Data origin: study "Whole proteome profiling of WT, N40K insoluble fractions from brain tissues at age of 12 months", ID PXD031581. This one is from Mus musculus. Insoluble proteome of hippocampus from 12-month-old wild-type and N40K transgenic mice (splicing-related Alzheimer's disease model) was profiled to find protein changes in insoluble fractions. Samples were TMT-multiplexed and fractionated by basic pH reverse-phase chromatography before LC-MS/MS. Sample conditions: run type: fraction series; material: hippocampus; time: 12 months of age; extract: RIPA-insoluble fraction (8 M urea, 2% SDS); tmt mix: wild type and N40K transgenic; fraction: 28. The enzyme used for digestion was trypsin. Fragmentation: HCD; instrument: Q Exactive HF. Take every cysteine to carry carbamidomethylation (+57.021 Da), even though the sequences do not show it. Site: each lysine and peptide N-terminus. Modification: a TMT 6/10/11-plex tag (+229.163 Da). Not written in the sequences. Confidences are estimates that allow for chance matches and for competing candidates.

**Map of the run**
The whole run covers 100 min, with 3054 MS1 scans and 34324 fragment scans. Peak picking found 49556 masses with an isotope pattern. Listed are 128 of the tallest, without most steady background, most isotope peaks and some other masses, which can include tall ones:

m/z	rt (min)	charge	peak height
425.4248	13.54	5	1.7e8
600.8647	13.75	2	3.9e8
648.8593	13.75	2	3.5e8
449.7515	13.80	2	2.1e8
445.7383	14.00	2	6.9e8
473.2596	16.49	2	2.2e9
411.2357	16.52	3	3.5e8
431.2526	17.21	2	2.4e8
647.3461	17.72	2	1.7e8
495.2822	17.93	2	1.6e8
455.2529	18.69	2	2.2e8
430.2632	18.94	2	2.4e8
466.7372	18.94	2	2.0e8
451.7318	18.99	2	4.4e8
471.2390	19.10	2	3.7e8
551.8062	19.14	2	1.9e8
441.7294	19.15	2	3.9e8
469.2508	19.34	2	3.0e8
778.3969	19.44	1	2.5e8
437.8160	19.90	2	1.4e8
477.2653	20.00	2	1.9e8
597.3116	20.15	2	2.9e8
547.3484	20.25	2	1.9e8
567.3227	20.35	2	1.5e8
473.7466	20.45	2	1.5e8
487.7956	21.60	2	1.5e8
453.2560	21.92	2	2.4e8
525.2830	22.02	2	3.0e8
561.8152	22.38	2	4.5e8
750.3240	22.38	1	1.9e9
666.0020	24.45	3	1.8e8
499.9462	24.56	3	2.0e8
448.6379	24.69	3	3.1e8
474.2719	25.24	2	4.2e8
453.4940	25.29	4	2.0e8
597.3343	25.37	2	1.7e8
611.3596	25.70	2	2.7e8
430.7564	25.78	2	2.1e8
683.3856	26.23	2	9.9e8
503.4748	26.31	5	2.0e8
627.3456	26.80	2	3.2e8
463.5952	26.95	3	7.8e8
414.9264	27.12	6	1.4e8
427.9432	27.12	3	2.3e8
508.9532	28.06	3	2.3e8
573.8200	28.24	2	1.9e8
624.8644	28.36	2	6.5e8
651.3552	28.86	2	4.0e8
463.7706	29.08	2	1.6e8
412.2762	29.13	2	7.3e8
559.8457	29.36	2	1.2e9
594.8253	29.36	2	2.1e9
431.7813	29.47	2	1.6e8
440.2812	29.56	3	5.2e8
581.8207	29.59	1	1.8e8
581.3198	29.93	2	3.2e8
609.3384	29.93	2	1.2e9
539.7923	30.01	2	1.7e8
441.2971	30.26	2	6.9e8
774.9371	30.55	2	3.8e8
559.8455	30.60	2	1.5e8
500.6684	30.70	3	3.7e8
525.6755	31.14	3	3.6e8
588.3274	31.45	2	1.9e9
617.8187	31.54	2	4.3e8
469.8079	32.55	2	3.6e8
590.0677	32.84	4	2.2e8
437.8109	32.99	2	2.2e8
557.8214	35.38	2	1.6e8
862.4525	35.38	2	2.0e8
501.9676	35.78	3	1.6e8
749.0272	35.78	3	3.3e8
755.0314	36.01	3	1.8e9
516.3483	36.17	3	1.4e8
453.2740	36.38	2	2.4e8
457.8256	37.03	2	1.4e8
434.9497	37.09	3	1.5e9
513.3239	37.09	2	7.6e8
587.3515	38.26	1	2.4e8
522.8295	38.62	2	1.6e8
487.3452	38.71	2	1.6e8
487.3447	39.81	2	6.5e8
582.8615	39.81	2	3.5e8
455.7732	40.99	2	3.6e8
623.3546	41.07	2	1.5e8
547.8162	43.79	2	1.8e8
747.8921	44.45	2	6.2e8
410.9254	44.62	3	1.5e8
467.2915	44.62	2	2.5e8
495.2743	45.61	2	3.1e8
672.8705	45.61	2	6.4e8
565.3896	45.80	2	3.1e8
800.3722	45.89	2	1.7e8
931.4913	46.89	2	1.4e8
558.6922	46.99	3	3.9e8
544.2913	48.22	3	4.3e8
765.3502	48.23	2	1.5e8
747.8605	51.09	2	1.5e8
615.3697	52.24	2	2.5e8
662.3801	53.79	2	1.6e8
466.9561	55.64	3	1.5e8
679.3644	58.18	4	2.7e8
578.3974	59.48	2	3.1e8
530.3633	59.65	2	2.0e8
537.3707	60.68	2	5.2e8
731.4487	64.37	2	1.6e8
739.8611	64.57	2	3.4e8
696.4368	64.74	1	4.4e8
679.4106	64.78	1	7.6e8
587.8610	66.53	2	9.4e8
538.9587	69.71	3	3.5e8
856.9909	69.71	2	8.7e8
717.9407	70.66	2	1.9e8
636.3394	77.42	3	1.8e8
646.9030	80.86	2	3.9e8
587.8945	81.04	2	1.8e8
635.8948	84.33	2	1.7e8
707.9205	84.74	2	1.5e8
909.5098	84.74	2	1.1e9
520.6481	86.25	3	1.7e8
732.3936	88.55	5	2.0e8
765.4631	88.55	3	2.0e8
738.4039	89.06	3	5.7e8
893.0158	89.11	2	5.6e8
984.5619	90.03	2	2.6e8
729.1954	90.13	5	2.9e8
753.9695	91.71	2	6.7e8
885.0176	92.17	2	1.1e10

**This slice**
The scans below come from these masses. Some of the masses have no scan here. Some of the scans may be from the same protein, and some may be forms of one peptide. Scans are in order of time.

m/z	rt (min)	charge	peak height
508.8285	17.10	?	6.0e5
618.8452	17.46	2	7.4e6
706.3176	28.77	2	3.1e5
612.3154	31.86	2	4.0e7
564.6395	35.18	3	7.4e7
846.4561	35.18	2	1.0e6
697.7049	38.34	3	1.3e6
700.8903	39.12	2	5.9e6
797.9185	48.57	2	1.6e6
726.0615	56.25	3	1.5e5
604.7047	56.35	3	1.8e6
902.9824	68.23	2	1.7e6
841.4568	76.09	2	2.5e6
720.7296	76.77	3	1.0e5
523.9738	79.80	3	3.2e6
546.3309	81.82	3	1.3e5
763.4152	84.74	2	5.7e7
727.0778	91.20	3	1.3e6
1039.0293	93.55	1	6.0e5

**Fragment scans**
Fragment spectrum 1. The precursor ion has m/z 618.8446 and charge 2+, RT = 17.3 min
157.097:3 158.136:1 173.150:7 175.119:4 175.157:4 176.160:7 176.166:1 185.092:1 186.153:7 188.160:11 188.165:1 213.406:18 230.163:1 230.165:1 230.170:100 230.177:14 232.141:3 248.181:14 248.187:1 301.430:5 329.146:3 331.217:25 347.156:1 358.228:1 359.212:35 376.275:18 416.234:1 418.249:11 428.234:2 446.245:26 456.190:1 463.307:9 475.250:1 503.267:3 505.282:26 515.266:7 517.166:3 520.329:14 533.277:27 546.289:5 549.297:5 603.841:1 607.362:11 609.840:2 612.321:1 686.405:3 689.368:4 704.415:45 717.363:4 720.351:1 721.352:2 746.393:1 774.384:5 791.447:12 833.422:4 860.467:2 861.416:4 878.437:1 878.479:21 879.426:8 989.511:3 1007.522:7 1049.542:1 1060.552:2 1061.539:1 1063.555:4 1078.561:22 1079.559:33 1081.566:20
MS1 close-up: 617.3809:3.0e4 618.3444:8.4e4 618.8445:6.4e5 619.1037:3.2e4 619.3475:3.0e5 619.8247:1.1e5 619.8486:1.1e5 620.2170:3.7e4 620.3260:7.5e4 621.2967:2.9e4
Peptide call: ESSPSGSK (0.99)
From: MICOS complex subunit Mic19 (Chchd3, Q9CRB9)
Explained peaks: 157.097 (internal SP-CO), 185.092 (internal SP), 230.170 (cleaved tag), 329.146 (internal SPSG), 331.217 (a1), 359.212 (b1), 376.275 (y1), 418.249 (a2), 428.234 (b2-H2O), 446.245 (b2), 463.307 (y2), 505.282 (a3), 515.266 (b3-H2O), 520.329 (y3), 533.277 (b3), 607.362 (y4), 609.840 (precursor-H2O²⁺), 612.321 (b4-H2O), 686.405 (y5-H2O), 689.368 (a5), 704.415 (y5), 717.363 (b5), 746.393 (a6), 774.384 (b6), 791.447 (y6), 833.422 (a7), 860.467 (y7-H2O), 861.416 (b7), 878.479 (y7)

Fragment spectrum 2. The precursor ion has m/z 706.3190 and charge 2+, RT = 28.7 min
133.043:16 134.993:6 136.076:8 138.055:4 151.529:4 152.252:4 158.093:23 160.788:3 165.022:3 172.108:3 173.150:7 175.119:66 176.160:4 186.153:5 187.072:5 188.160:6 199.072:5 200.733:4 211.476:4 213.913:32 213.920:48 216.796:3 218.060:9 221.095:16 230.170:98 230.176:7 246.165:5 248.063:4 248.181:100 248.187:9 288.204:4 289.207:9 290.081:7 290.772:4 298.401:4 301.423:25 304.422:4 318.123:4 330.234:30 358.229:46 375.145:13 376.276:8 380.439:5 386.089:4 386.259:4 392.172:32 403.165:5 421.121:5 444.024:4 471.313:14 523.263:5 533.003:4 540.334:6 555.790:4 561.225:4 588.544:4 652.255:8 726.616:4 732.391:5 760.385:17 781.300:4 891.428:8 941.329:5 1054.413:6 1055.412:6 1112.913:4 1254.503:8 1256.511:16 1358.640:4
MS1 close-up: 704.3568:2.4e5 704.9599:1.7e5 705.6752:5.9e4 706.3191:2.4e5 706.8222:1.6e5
Peptide call: QLCEMEGCR (0.99)
From: Cerebellar degeneration-related protein 2-like (Cdr2l, A2A6T1)
Explained peaks: 133.043 (imm. C(cam)), 158.093 (y1-NH3), 175.119 (y1), 230.170 (cleaved tag), 318.123 (y2-NH3), 330.234 (a1), 358.229 (b1), 375.145 (y3-NH3), 392.172 (y3), 403.165 (internal LCE), 421.121 (internal CEM), 471.313 (b2), 652.255 (y5), 732.391 (a4), 760.385 (b4), 781.300 (y6), 891.428 (b5), 941.329 (y7), 1054.413 (y8), 1055.412 (y8 isotope)

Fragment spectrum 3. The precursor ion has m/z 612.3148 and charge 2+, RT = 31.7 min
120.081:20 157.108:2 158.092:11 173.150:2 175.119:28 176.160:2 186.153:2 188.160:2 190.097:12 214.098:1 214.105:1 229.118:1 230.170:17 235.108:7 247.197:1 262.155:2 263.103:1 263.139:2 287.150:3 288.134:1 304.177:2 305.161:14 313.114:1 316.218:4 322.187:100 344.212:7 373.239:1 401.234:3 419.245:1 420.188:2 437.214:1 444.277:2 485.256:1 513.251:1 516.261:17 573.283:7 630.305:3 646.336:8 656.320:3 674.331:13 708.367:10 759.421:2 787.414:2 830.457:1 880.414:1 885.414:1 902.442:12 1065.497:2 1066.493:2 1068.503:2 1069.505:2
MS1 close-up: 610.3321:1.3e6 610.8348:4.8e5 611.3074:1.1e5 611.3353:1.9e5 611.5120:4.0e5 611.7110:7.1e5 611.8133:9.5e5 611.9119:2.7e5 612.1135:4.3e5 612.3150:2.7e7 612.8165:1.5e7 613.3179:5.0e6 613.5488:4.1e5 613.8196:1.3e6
Peptide call: NGDGTIDFR (0.99)
From: Visinin-like protein 1 (Vsnl1, P62761) (or a close relative)
Explained peaks: 120.081 (imm. F), 157.108 (y1-H2O), 158.092 (y1-NH3), 175.119 (y1), 229.118 (internal ID), 230.170 (cleaved tag), 235.108 (internal DF-CO), 263.103 (internal DF), 304.177 (y2-H2O), 305.161 (y2-NH3), 316.218 (a1), 322.187 (y2), 344.212 (b1), 373.239 (a2), 401.234 (b2), 420.188 (y3-NH3), 437.214 (y3), 516.261 (b3), 573.283 (b4), 646.336 (a5), 656.320 (b5-H2O), 674.331 (b5), 708.367 (y6), 759.421 (a6), 787.414 (b6), 880.414 (y8), 885.414 (b7-NH3), 902.442 (b7)

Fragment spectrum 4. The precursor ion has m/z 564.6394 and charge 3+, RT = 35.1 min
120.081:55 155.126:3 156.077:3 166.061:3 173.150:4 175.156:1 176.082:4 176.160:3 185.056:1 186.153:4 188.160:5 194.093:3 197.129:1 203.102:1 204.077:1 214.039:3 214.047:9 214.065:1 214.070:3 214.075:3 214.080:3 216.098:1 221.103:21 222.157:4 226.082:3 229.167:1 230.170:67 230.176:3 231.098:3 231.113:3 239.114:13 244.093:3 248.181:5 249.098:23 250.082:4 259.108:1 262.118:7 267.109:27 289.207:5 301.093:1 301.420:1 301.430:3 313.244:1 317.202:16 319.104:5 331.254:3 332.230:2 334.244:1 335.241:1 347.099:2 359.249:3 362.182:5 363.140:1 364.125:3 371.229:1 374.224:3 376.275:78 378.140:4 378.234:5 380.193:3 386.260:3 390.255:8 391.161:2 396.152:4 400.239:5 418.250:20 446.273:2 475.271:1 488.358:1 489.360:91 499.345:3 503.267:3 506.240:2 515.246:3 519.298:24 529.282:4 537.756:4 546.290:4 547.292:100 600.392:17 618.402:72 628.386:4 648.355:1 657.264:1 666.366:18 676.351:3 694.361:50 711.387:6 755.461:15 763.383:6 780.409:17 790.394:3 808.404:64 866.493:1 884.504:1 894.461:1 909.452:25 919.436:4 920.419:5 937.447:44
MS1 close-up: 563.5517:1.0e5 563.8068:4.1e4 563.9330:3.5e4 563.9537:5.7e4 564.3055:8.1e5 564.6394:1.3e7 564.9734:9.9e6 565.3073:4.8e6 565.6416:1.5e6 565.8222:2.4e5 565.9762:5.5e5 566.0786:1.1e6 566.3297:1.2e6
Peptide call: STEFNEHELK (0.99)
From: Visinin-like protein 1 (Vsnl1, P62761)
Explained peaks: 120.081 (imm. F), 203.102 (internal TE-CO), 216.098 (internal NE-CO), 226.082 (internal NE-H2O), 230.170 (cleaved tag), 231.098 (internal TE), 239.114 (internal EH-CO), 244.093 (internal NE), 249.098 (internal EH-H2O), 262.118 (internal FN), 267.109 (internal EH), 289.207 (a1), 317.202 (b1), 359.249 (y1-NH3), 362.182 (internal HEL-H2O), 376.275 (y1), 378.140 (internal EHE-H2O), 378.234 (y4²⁺), 380.193 (internal HEL), 390.255 (a2), 391.161 (internal EFN), 396.152 (internal EHE), 400.239 (b2-H2O), 418.250 (b2), 489.360 (y2), 519.298 (a3), 529.282 (b3-H2O), 537.756 (b7²⁺), 547.292 (b3), 600.392 (y3-H2O), 618.402 (y3), 666.366 (a4), 676.351 (b4-H2O), 694.361 (b4), 755.461 (y4), 780.409 (a5), 790.394 (b5-H2O), 808.404 (b5), 866.493 (y5-H2O), 884.504 (y5), 909.452 (a6), 919.436 (b6-H2O), 920.419 (b6-NH3), 937.447 (b6)

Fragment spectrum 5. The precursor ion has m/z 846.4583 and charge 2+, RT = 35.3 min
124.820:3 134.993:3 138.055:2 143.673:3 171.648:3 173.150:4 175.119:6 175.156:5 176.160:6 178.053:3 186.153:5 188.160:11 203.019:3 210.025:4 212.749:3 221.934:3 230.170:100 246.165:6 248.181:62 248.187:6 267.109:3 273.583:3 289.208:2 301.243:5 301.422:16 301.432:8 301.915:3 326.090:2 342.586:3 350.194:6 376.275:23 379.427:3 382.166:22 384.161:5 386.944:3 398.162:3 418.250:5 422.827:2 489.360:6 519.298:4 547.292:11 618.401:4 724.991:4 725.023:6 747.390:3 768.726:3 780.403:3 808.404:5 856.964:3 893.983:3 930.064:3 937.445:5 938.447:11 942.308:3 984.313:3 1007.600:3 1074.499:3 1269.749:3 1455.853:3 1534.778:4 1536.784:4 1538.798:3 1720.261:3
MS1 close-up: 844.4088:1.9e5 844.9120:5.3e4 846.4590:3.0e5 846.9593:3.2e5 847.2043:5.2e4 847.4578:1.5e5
Same neutral mass as scan 4, at another charge and at about the same time. Shared peaks include scan 4's b2, b3, b5, b6, y1, y2 and y3.
Peptide call: STEFNEHELK (0.90)
From: Visinin-like protein 1 (Vsnl1, P62761)
Explained peaks: 230.170 (cleaved tag), 289.208 (a1), 376.275 (y1), 418.250 (b2), 489.360 (y2), 519.298 (a3), 547.292 (b3), 618.401 (y3), 780.403 (a5), 808.404 (b5), 937.445 (b6), 1074.499 (b7)

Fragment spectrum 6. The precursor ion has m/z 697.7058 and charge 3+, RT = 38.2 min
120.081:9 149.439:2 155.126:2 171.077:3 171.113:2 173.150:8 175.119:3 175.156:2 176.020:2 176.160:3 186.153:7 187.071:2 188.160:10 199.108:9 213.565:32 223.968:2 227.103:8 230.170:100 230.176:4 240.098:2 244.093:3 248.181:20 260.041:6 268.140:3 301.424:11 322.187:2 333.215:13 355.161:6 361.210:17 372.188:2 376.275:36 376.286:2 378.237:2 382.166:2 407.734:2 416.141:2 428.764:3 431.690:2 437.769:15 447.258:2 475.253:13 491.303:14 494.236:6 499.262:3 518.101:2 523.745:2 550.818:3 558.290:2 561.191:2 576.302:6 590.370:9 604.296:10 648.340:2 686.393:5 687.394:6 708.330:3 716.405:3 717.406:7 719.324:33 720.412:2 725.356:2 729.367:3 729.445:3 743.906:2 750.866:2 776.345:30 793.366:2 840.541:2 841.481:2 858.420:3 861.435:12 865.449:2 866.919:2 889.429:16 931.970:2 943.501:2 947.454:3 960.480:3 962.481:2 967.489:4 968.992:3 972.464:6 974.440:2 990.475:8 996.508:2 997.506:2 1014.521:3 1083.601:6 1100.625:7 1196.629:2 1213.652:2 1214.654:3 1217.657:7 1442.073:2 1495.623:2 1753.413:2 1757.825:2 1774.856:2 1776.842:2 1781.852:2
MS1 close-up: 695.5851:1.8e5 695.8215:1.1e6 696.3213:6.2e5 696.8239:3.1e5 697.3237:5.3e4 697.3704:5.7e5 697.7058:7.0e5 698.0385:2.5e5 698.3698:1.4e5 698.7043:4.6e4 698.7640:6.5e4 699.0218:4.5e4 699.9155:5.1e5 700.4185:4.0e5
Peptide call: MNEDGLTPEQRVDK isolated at M+1 (0.99)
From: Visinin-like protein 1 (Vsnl1, P62761)
Explained peaks: 230.170 (cleaved tag), 333.215 (a1), 355.161 (internal PEQ), 361.210 (b1), 376.275 (y1), 416.141 (internal NEDG), 428.764 (y5-H2O²⁺), 437.769 (y5²⁺), 447.258 (a2), 475.253 (b2), 491.303 (y2), 499.262 (internal QRVD), 550.818 (y7²⁺), 576.302 (a3), 590.370 (y3), 604.296 (b3), 686.393 (y10²⁺), 719.324 (b4), 725.356 (internal PEQRVD), 729.445 (y4-NH3), 743.906 (y11²⁺), 750.866 (b11²⁺), 776.345 (b5), 861.435 (a6), 865.449 (y13²⁺), 889.429 (b6), 962.481 (a7), 972.464 (b7-H2O), 990.475 (b7), 1083.601 (y7-NH3), 1100.625 (y7)

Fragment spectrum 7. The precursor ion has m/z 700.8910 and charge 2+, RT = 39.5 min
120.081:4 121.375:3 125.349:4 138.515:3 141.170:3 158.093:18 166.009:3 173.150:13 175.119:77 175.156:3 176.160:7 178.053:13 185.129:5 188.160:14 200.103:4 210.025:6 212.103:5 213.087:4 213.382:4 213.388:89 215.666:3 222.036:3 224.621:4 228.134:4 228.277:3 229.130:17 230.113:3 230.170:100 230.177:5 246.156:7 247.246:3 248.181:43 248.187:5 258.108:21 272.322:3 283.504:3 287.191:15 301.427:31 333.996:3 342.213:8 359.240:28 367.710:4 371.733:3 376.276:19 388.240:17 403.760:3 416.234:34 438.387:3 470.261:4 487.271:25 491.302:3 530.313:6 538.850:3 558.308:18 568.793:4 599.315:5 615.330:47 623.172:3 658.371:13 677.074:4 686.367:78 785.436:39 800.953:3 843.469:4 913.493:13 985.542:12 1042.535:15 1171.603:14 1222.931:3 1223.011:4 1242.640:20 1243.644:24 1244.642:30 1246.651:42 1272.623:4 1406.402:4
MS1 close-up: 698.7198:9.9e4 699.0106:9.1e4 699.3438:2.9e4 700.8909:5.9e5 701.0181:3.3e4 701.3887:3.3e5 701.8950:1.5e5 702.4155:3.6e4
Peptide call: GEAAGAVQELAR (0.99)
From: ProSAAS (Pcsk1n, Q9QXV0)
Explained peaks: 158.093 (y1-NH3), 175.119 (y1), 185.129 (internal LA), 200.103 (internal AAG), 228.134 (internal VQ), 229.130 (y2-NH3), 230.113 (internal QE-CO), 230.170 (cleaved tag), 246.156 (y2), 258.108 (internal QE), 287.191 (b1), 342.213 (y3-NH3), 359.240 (y3), 388.240 (a2), 416.234 (b2), 470.261 (internal VQEL), 487.271 (b3), 530.313 (a4), 558.308 (b4), 599.315 (y5-NH3), 615.330 (b5), 658.371 (a6), 686.367 (b6), 785.436 (b7), 843.469 (y8), 913.493 (b8), 985.542 (y10), 1042.535 (b9)

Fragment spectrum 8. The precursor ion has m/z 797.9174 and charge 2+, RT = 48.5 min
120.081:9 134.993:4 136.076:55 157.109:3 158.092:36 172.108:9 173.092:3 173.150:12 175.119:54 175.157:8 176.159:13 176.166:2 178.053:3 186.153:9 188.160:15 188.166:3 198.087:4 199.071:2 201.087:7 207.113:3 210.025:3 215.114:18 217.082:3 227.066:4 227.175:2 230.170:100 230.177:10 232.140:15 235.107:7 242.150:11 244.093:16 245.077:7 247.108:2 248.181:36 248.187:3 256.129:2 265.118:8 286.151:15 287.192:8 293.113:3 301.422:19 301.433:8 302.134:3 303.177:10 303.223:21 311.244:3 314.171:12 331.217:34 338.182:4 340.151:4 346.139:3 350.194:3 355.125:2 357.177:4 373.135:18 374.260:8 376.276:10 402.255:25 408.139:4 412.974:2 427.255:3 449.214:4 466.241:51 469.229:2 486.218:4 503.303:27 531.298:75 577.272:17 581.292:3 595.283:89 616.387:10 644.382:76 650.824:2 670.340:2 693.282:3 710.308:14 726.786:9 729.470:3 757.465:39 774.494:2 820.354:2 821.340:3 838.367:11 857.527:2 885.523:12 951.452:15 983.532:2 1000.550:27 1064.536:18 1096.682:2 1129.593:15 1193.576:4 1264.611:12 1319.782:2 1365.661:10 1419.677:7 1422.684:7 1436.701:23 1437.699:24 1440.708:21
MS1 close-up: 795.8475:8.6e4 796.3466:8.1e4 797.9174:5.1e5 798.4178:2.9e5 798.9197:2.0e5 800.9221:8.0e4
Peptide call: TAELLQDEYAGR (0.99)
From: Protein misato homolog 1 (Msto1, Q2YDW2)
Explained peaks: 136.076 (imm. Y), 157.109 (y1-H2O), 158.092 (y1-NH3), 173.092 (internal AE-CO), 175.119 (y1), 201.087 (internal AE), 207.113 (internal YA-CO), 215.114 (y2-NH3), 217.082 (internal DE-CO), 227.066 (internal DE-H2O), 227.175 (internal LL), 230.170 (cleaved tag), 232.140 (y2), 235.107 (internal YA), 242.150 (internal LQ), 244.093 (internal QD), 245.077 (internal DE), 265.118 (internal EY-CO), 286.151 (y3-NH3), 293.113 (internal EY), 303.177 (y3), 303.223 (a1), 314.171 (internal AEL), 331.217 (b1), 355.125 (internal QDE-H2O), 357.177 (internal LQD), 373.135 (internal QDE), 374.260 (a2), 402.255 (b2), 408.139 (internal DEY), 427.255 (internal AELL), 449.214 (y4-NH3), 466.241 (y4), 486.218 (internal LQDE), 503.303 (a3), 531.298 (b3), 577.272 (y5-H2O), 595.283 (y5), 616.387 (a4), 644.382 (b4), 693.282 (y6-NH3), 710.308 (y6), 729.470 (a5), 757.465 (b5), 820.354 (y7-H2O), 821.340 (y7-NH3), 838.367 (y7), 857.527 (a6), 885.523 (b6), 951.452 (y8), 983.532 (b7-NH3), 1000.550 (b7), 1064.536 (y9), 1129.593 (b8), 1193.576 (y10), 1264.611 (y11)

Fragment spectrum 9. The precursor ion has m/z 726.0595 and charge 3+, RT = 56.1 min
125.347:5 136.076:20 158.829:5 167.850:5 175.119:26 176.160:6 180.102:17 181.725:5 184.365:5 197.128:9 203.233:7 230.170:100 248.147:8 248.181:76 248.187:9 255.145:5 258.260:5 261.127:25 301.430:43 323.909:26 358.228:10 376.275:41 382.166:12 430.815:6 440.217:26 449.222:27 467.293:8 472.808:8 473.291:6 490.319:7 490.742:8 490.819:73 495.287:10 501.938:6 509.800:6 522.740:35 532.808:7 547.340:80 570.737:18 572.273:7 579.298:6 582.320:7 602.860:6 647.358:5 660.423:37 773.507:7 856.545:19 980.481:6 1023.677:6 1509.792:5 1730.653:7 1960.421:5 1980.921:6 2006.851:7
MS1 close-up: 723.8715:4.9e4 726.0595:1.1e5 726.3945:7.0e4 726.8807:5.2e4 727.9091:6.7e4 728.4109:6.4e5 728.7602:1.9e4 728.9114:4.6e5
Peptide call: QHSNSNM[Oxidation]VIM[Oxidation]LIGNK (0.99)
From: Ras-related protein Rab-2A (Rab2a, P53994)
Explained peaks: 230.170 (cleaved tag), 248.147 (b2²⁺), 358.228 (b1), 376.275 (y1), 440.217 (b6-H2O²⁺), 449.222 (b6²⁺), 467.293 (a2), 473.291 (y2-NH3), 490.319 (y2), 495.287 (b2), 522.740 (b7²⁺), 547.340 (y3), 572.273 (b8²⁺), 582.320 (b3), 660.423 (y4), 773.507 (y5), 856.545 (y6-CH4SO)

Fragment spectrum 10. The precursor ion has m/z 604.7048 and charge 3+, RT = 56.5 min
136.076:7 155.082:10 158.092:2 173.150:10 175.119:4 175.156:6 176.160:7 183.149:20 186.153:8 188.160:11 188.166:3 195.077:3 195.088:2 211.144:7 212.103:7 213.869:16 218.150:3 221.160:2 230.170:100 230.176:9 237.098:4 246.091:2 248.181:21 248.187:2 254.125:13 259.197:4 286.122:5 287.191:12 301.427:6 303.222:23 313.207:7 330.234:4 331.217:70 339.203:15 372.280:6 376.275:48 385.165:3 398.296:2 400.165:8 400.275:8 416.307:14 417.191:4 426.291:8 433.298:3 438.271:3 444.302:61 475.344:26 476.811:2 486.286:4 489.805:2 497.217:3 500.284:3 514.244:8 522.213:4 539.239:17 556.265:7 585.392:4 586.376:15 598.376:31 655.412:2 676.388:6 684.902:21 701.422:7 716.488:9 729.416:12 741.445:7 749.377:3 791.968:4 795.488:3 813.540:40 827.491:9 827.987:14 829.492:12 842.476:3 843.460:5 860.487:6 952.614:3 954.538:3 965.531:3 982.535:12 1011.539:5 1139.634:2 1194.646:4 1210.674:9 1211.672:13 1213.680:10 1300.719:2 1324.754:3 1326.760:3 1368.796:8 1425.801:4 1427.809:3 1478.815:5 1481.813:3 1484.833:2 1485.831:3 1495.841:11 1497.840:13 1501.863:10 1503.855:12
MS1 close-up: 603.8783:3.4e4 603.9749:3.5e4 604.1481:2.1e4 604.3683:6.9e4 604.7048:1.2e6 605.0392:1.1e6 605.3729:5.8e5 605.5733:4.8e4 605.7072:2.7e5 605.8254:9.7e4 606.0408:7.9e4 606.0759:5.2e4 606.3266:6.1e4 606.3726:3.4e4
Peptide call: TLPGMNRPIQVK (0.99)
From: CUGBP Elav-like family member 4 (Celf4, Q7TSY6) (or a close relative)
Explained peaks: 155.082 (internal PG), 183.149 (internal LP-CO), 211.144 (internal LP), 230.170 (cleaved tag), 246.091 (internal MN), 286.122 (internal PGM), 303.222 (a1), 331.217 (b1), 339.203 (internal PIQ), 376.275 (y1), 400.165 (internal PGMN), 416.307 (a2), 426.291 (b2-H2O), 438.271 (internal PIQV), 444.302 (b2), 475.344 (y2), 476.811 (y6-NH3²⁺), 500.284 (b7²⁺), 556.265 (internal PGMNR), 585.392 (y3-H2O), 586.376 (y3-NH3), 598.376 (b4), 676.388 (y10-NH3²⁺), 684.902 (y10²⁺), 701.422 (a5), 716.488 (y4), 729.416 (b5), 741.445 (y11²⁺), 813.540 (y5), 843.460 (b6), 952.614 (y6-NH3), 982.535 (b7-NH3), 1368.796 (y10)

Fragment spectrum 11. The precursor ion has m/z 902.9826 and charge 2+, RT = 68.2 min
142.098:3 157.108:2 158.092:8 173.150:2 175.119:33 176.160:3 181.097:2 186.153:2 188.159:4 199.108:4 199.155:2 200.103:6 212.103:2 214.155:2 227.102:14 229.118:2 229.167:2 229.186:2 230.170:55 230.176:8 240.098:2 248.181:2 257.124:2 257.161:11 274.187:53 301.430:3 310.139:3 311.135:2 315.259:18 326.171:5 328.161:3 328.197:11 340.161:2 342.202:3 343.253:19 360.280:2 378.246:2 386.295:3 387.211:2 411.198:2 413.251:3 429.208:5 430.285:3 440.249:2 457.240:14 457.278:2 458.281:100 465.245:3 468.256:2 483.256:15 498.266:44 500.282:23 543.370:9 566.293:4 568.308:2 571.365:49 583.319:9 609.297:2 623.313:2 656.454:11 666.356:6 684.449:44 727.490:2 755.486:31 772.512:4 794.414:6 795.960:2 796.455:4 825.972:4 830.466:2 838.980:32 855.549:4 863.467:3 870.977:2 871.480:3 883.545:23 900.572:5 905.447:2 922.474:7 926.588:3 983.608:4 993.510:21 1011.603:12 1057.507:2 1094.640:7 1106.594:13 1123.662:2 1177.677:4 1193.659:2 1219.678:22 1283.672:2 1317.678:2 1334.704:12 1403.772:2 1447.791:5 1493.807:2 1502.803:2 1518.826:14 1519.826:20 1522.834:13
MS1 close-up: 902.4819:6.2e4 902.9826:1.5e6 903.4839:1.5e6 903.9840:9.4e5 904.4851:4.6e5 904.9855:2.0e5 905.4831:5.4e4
Peptide call: LDLIAQQM[Oxidation]M[Oxidation]PEVR (0.99)
From: V-type proton ATPase subunit E 1 (Atp6v1e1, P50518)
Explained peaks: 157.108 (y1-H2O), 158.092 (y1-NH3), 175.119 (y1), 199.108 (internal PE-CO), 200.103 (internal AQ), 227.102 (internal PE), 229.118 (internal DL), 230.170 (cleaved tag), 257.124 (internal QQ), 257.161 (y2-NH3), 274.187 (y2), 315.259 (a1), 326.171 (internal PEV), 328.161 (internal AQQ), 342.202 (internal DLI), 343.253 (b1), 430.285 (a2), 458.281 (b2), 483.256 (y4-NH3), 500.282 (y4), 543.370 (a3), 571.365 (b3), 583.319 (y5-CH4SO), 656.454 (a4), 684.449 (b4), 727.490 (a5), 755.486 (b5), 855.549 (a6), 870.977 (precursor-CH4SO²⁺), 871.480 (precursor-CH4SO²⁺ isotope), 883.545 (b6), 983.608 (a7), 1011.603 (b7), 1057.507 (y9-CH4SO), 1094.640 (b8-CH4SO), 1283.672 (y11-CH4SO)

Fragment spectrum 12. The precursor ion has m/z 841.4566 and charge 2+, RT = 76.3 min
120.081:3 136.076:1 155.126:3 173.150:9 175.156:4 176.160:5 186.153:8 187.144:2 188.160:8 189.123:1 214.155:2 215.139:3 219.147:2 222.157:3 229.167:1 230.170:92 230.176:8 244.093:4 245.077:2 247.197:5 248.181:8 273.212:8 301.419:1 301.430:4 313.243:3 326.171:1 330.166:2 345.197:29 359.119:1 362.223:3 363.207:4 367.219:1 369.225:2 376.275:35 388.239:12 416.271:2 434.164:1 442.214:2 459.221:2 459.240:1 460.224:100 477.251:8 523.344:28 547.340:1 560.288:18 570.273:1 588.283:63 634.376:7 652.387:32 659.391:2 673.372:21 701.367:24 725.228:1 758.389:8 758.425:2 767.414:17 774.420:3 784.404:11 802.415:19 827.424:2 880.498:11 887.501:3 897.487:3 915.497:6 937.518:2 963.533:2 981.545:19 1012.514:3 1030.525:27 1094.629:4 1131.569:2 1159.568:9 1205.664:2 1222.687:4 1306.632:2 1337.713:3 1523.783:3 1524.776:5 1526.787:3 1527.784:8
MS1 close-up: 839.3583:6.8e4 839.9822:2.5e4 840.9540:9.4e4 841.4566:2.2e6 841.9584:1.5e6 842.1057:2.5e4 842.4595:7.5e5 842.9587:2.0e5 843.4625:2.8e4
Peptide call: DDQITLDEFK (0.99)
From: Visinin-like protein 1 (Vsnl1, P62761)
Explained peaks: 120.081 (imm. F), 187.144 (internal IT-CO), 215.139 (internal IT), 230.170 (cleaved tag), 244.093 (internal DQ), 245.077 (internal DE), 330.166 (internal TLD), 345.197 (b1), 376.275 (y1), 442.214 (b2-H2O), 460.224 (b2), 523.344 (y2), 560.288 (a3), 570.273 (b3-H2O), 588.283 (b3), 634.376 (y3-H2O), 652.387 (y3), 673.372 (a4), 701.367 (b4), 767.414 (y4), 774.420 (a5), 784.404 (b5-H2O), 802.415 (b5), 880.498 (y5), 887.501 (a6), 897.487 (b6-H2O), 915.497 (b6), 963.533 (y6-H2O), 981.545 (y6), 1012.514 (b7-H2O), 1030.525 (b7), 1094.629 (y7), 1131.569 (a8), 1159.568 (b8), 1205.664 (y8-NH3), 1222.687 (y8), 1306.632 (b9), 1337.713 (y9)

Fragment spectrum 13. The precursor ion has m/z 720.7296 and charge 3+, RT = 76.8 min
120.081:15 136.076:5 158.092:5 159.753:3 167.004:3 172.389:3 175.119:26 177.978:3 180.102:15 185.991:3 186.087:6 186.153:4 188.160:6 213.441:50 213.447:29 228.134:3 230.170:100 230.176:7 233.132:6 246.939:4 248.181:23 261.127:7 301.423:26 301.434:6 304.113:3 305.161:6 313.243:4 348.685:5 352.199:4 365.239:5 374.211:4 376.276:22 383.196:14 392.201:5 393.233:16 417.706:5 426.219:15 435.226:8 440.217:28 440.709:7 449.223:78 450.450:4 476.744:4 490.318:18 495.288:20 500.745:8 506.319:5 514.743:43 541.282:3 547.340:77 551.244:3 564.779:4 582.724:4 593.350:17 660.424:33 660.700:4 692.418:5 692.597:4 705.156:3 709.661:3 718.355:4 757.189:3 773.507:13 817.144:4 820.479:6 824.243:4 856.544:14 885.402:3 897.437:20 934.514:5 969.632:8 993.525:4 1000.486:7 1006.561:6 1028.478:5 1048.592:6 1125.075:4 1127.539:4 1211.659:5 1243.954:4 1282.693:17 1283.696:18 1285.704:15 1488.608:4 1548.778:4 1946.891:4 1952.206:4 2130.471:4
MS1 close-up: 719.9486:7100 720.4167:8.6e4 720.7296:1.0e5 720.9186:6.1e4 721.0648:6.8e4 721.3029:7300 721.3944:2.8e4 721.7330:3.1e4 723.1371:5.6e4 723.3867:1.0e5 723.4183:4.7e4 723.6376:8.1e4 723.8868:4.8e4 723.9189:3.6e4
Relative to scan 9, the neutral mass is about 15.99 Da lighter. Shared peaks include that scan's b2, b6²⁺, y1, y2, y3, y4 and y5. Moved by the same mass, divided by the ion's charge: scan 9's b7²⁺ to 514.743.
Peptide call: QHSNSNMVIM[Oxidation]LIGNK (0.99)
From: Ras-related protein Rab-2A (Rab2a, P53994)
Explained peaks: 230.170 (cleaved tag), 348.685 (b4²⁺), 374.211 (internal IM[Oxidation]L), 376.276 (y1), 383.196 (b5-H2O²⁺), 392.201 (b5²⁺), 440.217 (b6-H2O²⁺), 440.709 (b6-NH3²⁺), 449.223 (b6²⁺), 490.318 (y2), 495.288 (b2), 514.743 (b7²⁺), 547.340 (y3), 660.424 (y4), 773.507 (y5), 856.544 (y6-CH4SO), 897.437 (b6), 969.632 (y7-CH4SO), 1000.486 (a7), 1028.478 (b7), 1127.539 (b8)

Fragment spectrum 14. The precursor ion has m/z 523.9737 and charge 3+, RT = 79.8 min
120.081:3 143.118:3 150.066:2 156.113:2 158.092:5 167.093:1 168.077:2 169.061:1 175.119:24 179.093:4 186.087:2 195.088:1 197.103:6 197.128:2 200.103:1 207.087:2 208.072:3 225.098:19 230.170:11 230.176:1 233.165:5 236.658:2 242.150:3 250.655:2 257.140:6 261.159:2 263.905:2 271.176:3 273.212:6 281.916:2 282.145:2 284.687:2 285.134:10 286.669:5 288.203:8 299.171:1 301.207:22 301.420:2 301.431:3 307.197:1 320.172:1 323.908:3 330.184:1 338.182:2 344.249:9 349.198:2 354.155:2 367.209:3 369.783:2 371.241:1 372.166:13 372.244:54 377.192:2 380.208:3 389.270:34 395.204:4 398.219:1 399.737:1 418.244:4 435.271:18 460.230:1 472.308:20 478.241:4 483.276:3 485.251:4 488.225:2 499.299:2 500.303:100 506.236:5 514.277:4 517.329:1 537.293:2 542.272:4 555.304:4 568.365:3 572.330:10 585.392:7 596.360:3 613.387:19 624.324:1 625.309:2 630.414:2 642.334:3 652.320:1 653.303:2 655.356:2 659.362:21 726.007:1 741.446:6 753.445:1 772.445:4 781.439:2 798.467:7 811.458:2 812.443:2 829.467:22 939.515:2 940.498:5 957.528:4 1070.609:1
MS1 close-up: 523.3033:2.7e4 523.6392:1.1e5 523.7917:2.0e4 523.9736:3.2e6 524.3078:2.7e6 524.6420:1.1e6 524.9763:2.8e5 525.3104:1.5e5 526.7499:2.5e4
Peptide call: AAQLQGLSHFLR (0.99)
From: Aldehyde dehydrogenase family 3 member B1 (Aldh3b1, Q80VQ0)
Explained peaks: 120.081 (imm. F), 158.092 (y1-NH3), 175.119 (y1), 186.087 (internal QG), 197.103 (internal SH-CO), 200.103 (internal AQ), 207.087 (internal SH-H2O), 225.098 (internal SH), 230.170 (cleaved tag), 233.165 (internal FL-CO), 242.150 (internal QL), 257.140 (internal HF-CO), 261.159 (internal FL), 271.176 (y2-NH3), 273.212 (a1), 285.134 (internal HF), 286.669 (y4²⁺), 288.203 (y2), 299.171 (internal LQG), 301.207 (b1), 320.172 (internal LSH-H2O), 330.184 (y5²⁺), 338.182 (internal LSH), 344.249 (a2), 354.155 (internal SHF-H2O), 372.166 (internal SHF), 372.244 (b2), 395.204 (internal GLSH), 398.219 (internal HFL), 418.244 (y3-NH3), 435.271 (y3), 472.308 (a3), 483.276 (b3-NH3), 485.251 (internal LSHF), 500.303 (b3), 555.304 (y4-NH3), 572.330 (y4), 585.392 (a4), 596.360 (b4-NH3), 613.387 (b4), 642.334 (y5-NH3), 659.362 (y5), 741.446 (b5), 772.445 (y6), 781.439 (b6-NH3), 798.467 (b6), 811.458 (y7-H2O), 812.443 (y7-NH3), 829.467 (y7), 939.515 (y8-H2O), 940.498 (y8-NH3), 957.528 (y8), 1070.609 (y9)

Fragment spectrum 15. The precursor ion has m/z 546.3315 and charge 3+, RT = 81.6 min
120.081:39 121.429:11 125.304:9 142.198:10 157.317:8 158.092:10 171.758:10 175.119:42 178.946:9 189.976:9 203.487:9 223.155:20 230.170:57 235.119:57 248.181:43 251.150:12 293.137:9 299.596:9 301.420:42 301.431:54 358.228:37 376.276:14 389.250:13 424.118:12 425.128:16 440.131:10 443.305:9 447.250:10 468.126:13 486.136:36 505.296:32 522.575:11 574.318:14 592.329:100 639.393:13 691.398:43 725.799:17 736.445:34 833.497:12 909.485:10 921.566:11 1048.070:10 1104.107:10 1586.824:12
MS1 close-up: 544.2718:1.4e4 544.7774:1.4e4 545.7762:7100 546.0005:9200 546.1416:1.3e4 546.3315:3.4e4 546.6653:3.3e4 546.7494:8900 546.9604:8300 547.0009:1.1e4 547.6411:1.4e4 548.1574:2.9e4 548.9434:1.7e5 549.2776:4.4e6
Peptide call: QFSVLPPHILTR (0.99)
From: Activating signal cointegrator 1 complex subunit 3 (Ascc3, E9PZJ8)
Explained peaks: 120.081 (imm. F), 158.092 (y1-NH3), 175.119 (y1), 223.155 (internal HI-CO), 230.170 (cleaved tag), 235.119 (internal PH), 251.150 (internal HI), 358.228 (b1), 389.250 (y3), 505.296 (b2), 574.318 (b3-H2O), 592.329 (b3), 639.393 (y5), 691.398 (b4), 736.445 (y6), 833.497 (y7)

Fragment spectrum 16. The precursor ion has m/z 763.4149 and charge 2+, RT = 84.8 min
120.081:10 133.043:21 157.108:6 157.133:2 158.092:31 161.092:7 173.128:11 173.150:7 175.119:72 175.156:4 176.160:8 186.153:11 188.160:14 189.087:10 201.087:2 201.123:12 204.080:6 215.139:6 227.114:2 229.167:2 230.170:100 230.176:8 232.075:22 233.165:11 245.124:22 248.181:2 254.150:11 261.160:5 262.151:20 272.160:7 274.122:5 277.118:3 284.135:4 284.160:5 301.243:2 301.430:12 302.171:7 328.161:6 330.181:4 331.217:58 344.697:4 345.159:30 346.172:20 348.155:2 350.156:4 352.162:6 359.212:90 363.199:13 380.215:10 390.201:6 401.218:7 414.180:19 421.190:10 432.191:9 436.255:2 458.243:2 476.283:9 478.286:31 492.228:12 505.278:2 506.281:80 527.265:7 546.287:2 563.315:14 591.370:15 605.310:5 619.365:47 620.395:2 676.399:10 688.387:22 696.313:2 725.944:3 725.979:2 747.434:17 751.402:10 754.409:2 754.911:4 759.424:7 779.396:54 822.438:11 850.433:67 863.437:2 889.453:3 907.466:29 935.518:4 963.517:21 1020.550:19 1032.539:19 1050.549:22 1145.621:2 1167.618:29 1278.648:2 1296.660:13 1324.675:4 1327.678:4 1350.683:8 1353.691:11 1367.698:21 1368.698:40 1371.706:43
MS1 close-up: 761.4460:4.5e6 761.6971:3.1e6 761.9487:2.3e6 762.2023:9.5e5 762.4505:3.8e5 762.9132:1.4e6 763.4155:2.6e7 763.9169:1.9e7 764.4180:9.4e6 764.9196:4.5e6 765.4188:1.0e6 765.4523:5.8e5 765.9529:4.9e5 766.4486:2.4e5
Peptide call: EFICALSITSR (0.99)
From: Visinin-like protein 1 (Vsnl1, P62761)
Explained peaks: 120.081 (imm. F), 133.043 (imm. C(cam)), 157.108 (y1-H2O), 158.092 (y1-NH3), 161.092 (internal TS-CO), 173.128 (internal LS-CO), 175.119 (y1), 189.087 (internal TS), 201.123 (internal LS), 204.080 (internal CA-CO), 215.139 (internal IT), 230.170 (cleaved tag), 232.075 (internal CA), 233.165 (internal FI-CO), 245.124 (y2-NH3), 254.150 (internal ALS-H2O), 261.160 (internal FI), 262.151 (y2), 272.160 (internal ALS), 274.122 (internal IC), 284.160 (internal SIT-H2O), 302.171 (internal SIT), 331.217 (a1), 345.159 (internal ICA), 346.172 (y3-NH3), 359.212 (b1), 363.199 (y3), 421.190 (internal FIC), 432.191 (internal CALS), 458.243 (internal ICAL), 476.283 (y4), 478.286 (a2), 492.228 (internal FICA), 506.281 (b2), 546.287 (y5-NH3), 563.315 (y5), 591.370 (a3), 619.365 (b3), 676.399 (y6), 747.434 (y7), 751.402 (a4), 754.409 (precursor-H2O²⁺), 779.396 (b4), 822.438 (a5), 850.433 (b5), 889.453 (y8-H2O), 907.466 (y8), 935.518 (a6), 963.517 (b6), 1020.550 (y9), 1032.539 (b7-H2O), 1050.549 (b7), 1145.621 (b8-H2O), 1167.618 (y10)

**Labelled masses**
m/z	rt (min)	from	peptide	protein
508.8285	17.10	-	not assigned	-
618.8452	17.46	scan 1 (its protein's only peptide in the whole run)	ESSPSGSK	Chchd3 (rests on one peptide)
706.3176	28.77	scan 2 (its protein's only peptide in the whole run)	QLCEMEGCR	Cdr2l (rests on one peptide)
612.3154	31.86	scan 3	NGDGTIDFR	Vsnl1 (or a close relative)
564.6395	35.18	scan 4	STEFNEHELK	Vsnl1
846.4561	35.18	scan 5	STEFNEHELK	Vsnl1
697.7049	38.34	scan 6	MNEDGLTPEQRVDK isolated at M+1	Vsnl1
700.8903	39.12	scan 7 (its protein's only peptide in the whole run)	GEAAGAVQELAR	Pcsk1n (rests on one peptide)
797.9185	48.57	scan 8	TAELLQDEYAGR	Msto1
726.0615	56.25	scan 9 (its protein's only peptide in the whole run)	QHSNSNM[Oxidation]VIM[Oxidation]LIGNK	Rab2a (rests on one peptide)
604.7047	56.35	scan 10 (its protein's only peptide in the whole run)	TLPGMNRPIQVK	Celf4 (or a close relative) (rests on one peptide)
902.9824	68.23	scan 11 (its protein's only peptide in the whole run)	LDLIAQQM[Oxidation]M[Oxidation]PEVR	Atp6v1e1 (rests on one peptide)
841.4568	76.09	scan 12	DDQITLDEFK	Vsnl1
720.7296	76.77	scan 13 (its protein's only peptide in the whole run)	QHSNSNMVIM[Oxidation]LIGNK	Rab2a (rests on one peptide)
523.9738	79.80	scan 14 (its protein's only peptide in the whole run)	AAQLQGLSHFLR	Aldh3b1 (rests on one peptide)
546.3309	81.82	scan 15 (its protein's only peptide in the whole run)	QFSVLPPHILTR	Ascc3 (rests on one peptide)
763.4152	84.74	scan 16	EFICALSITSR	Vsnl1
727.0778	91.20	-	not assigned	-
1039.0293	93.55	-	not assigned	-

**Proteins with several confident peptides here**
- Scans 3, 4, 5, 6, 12 and 16: 5 peptides of Visinin-like protein 1 (Vsnl1, P62761). These scans cover residues 19-28, 75-94, 140-153 and 163-172 of its 191 residues. 1 of the peptides could also come from a close relative.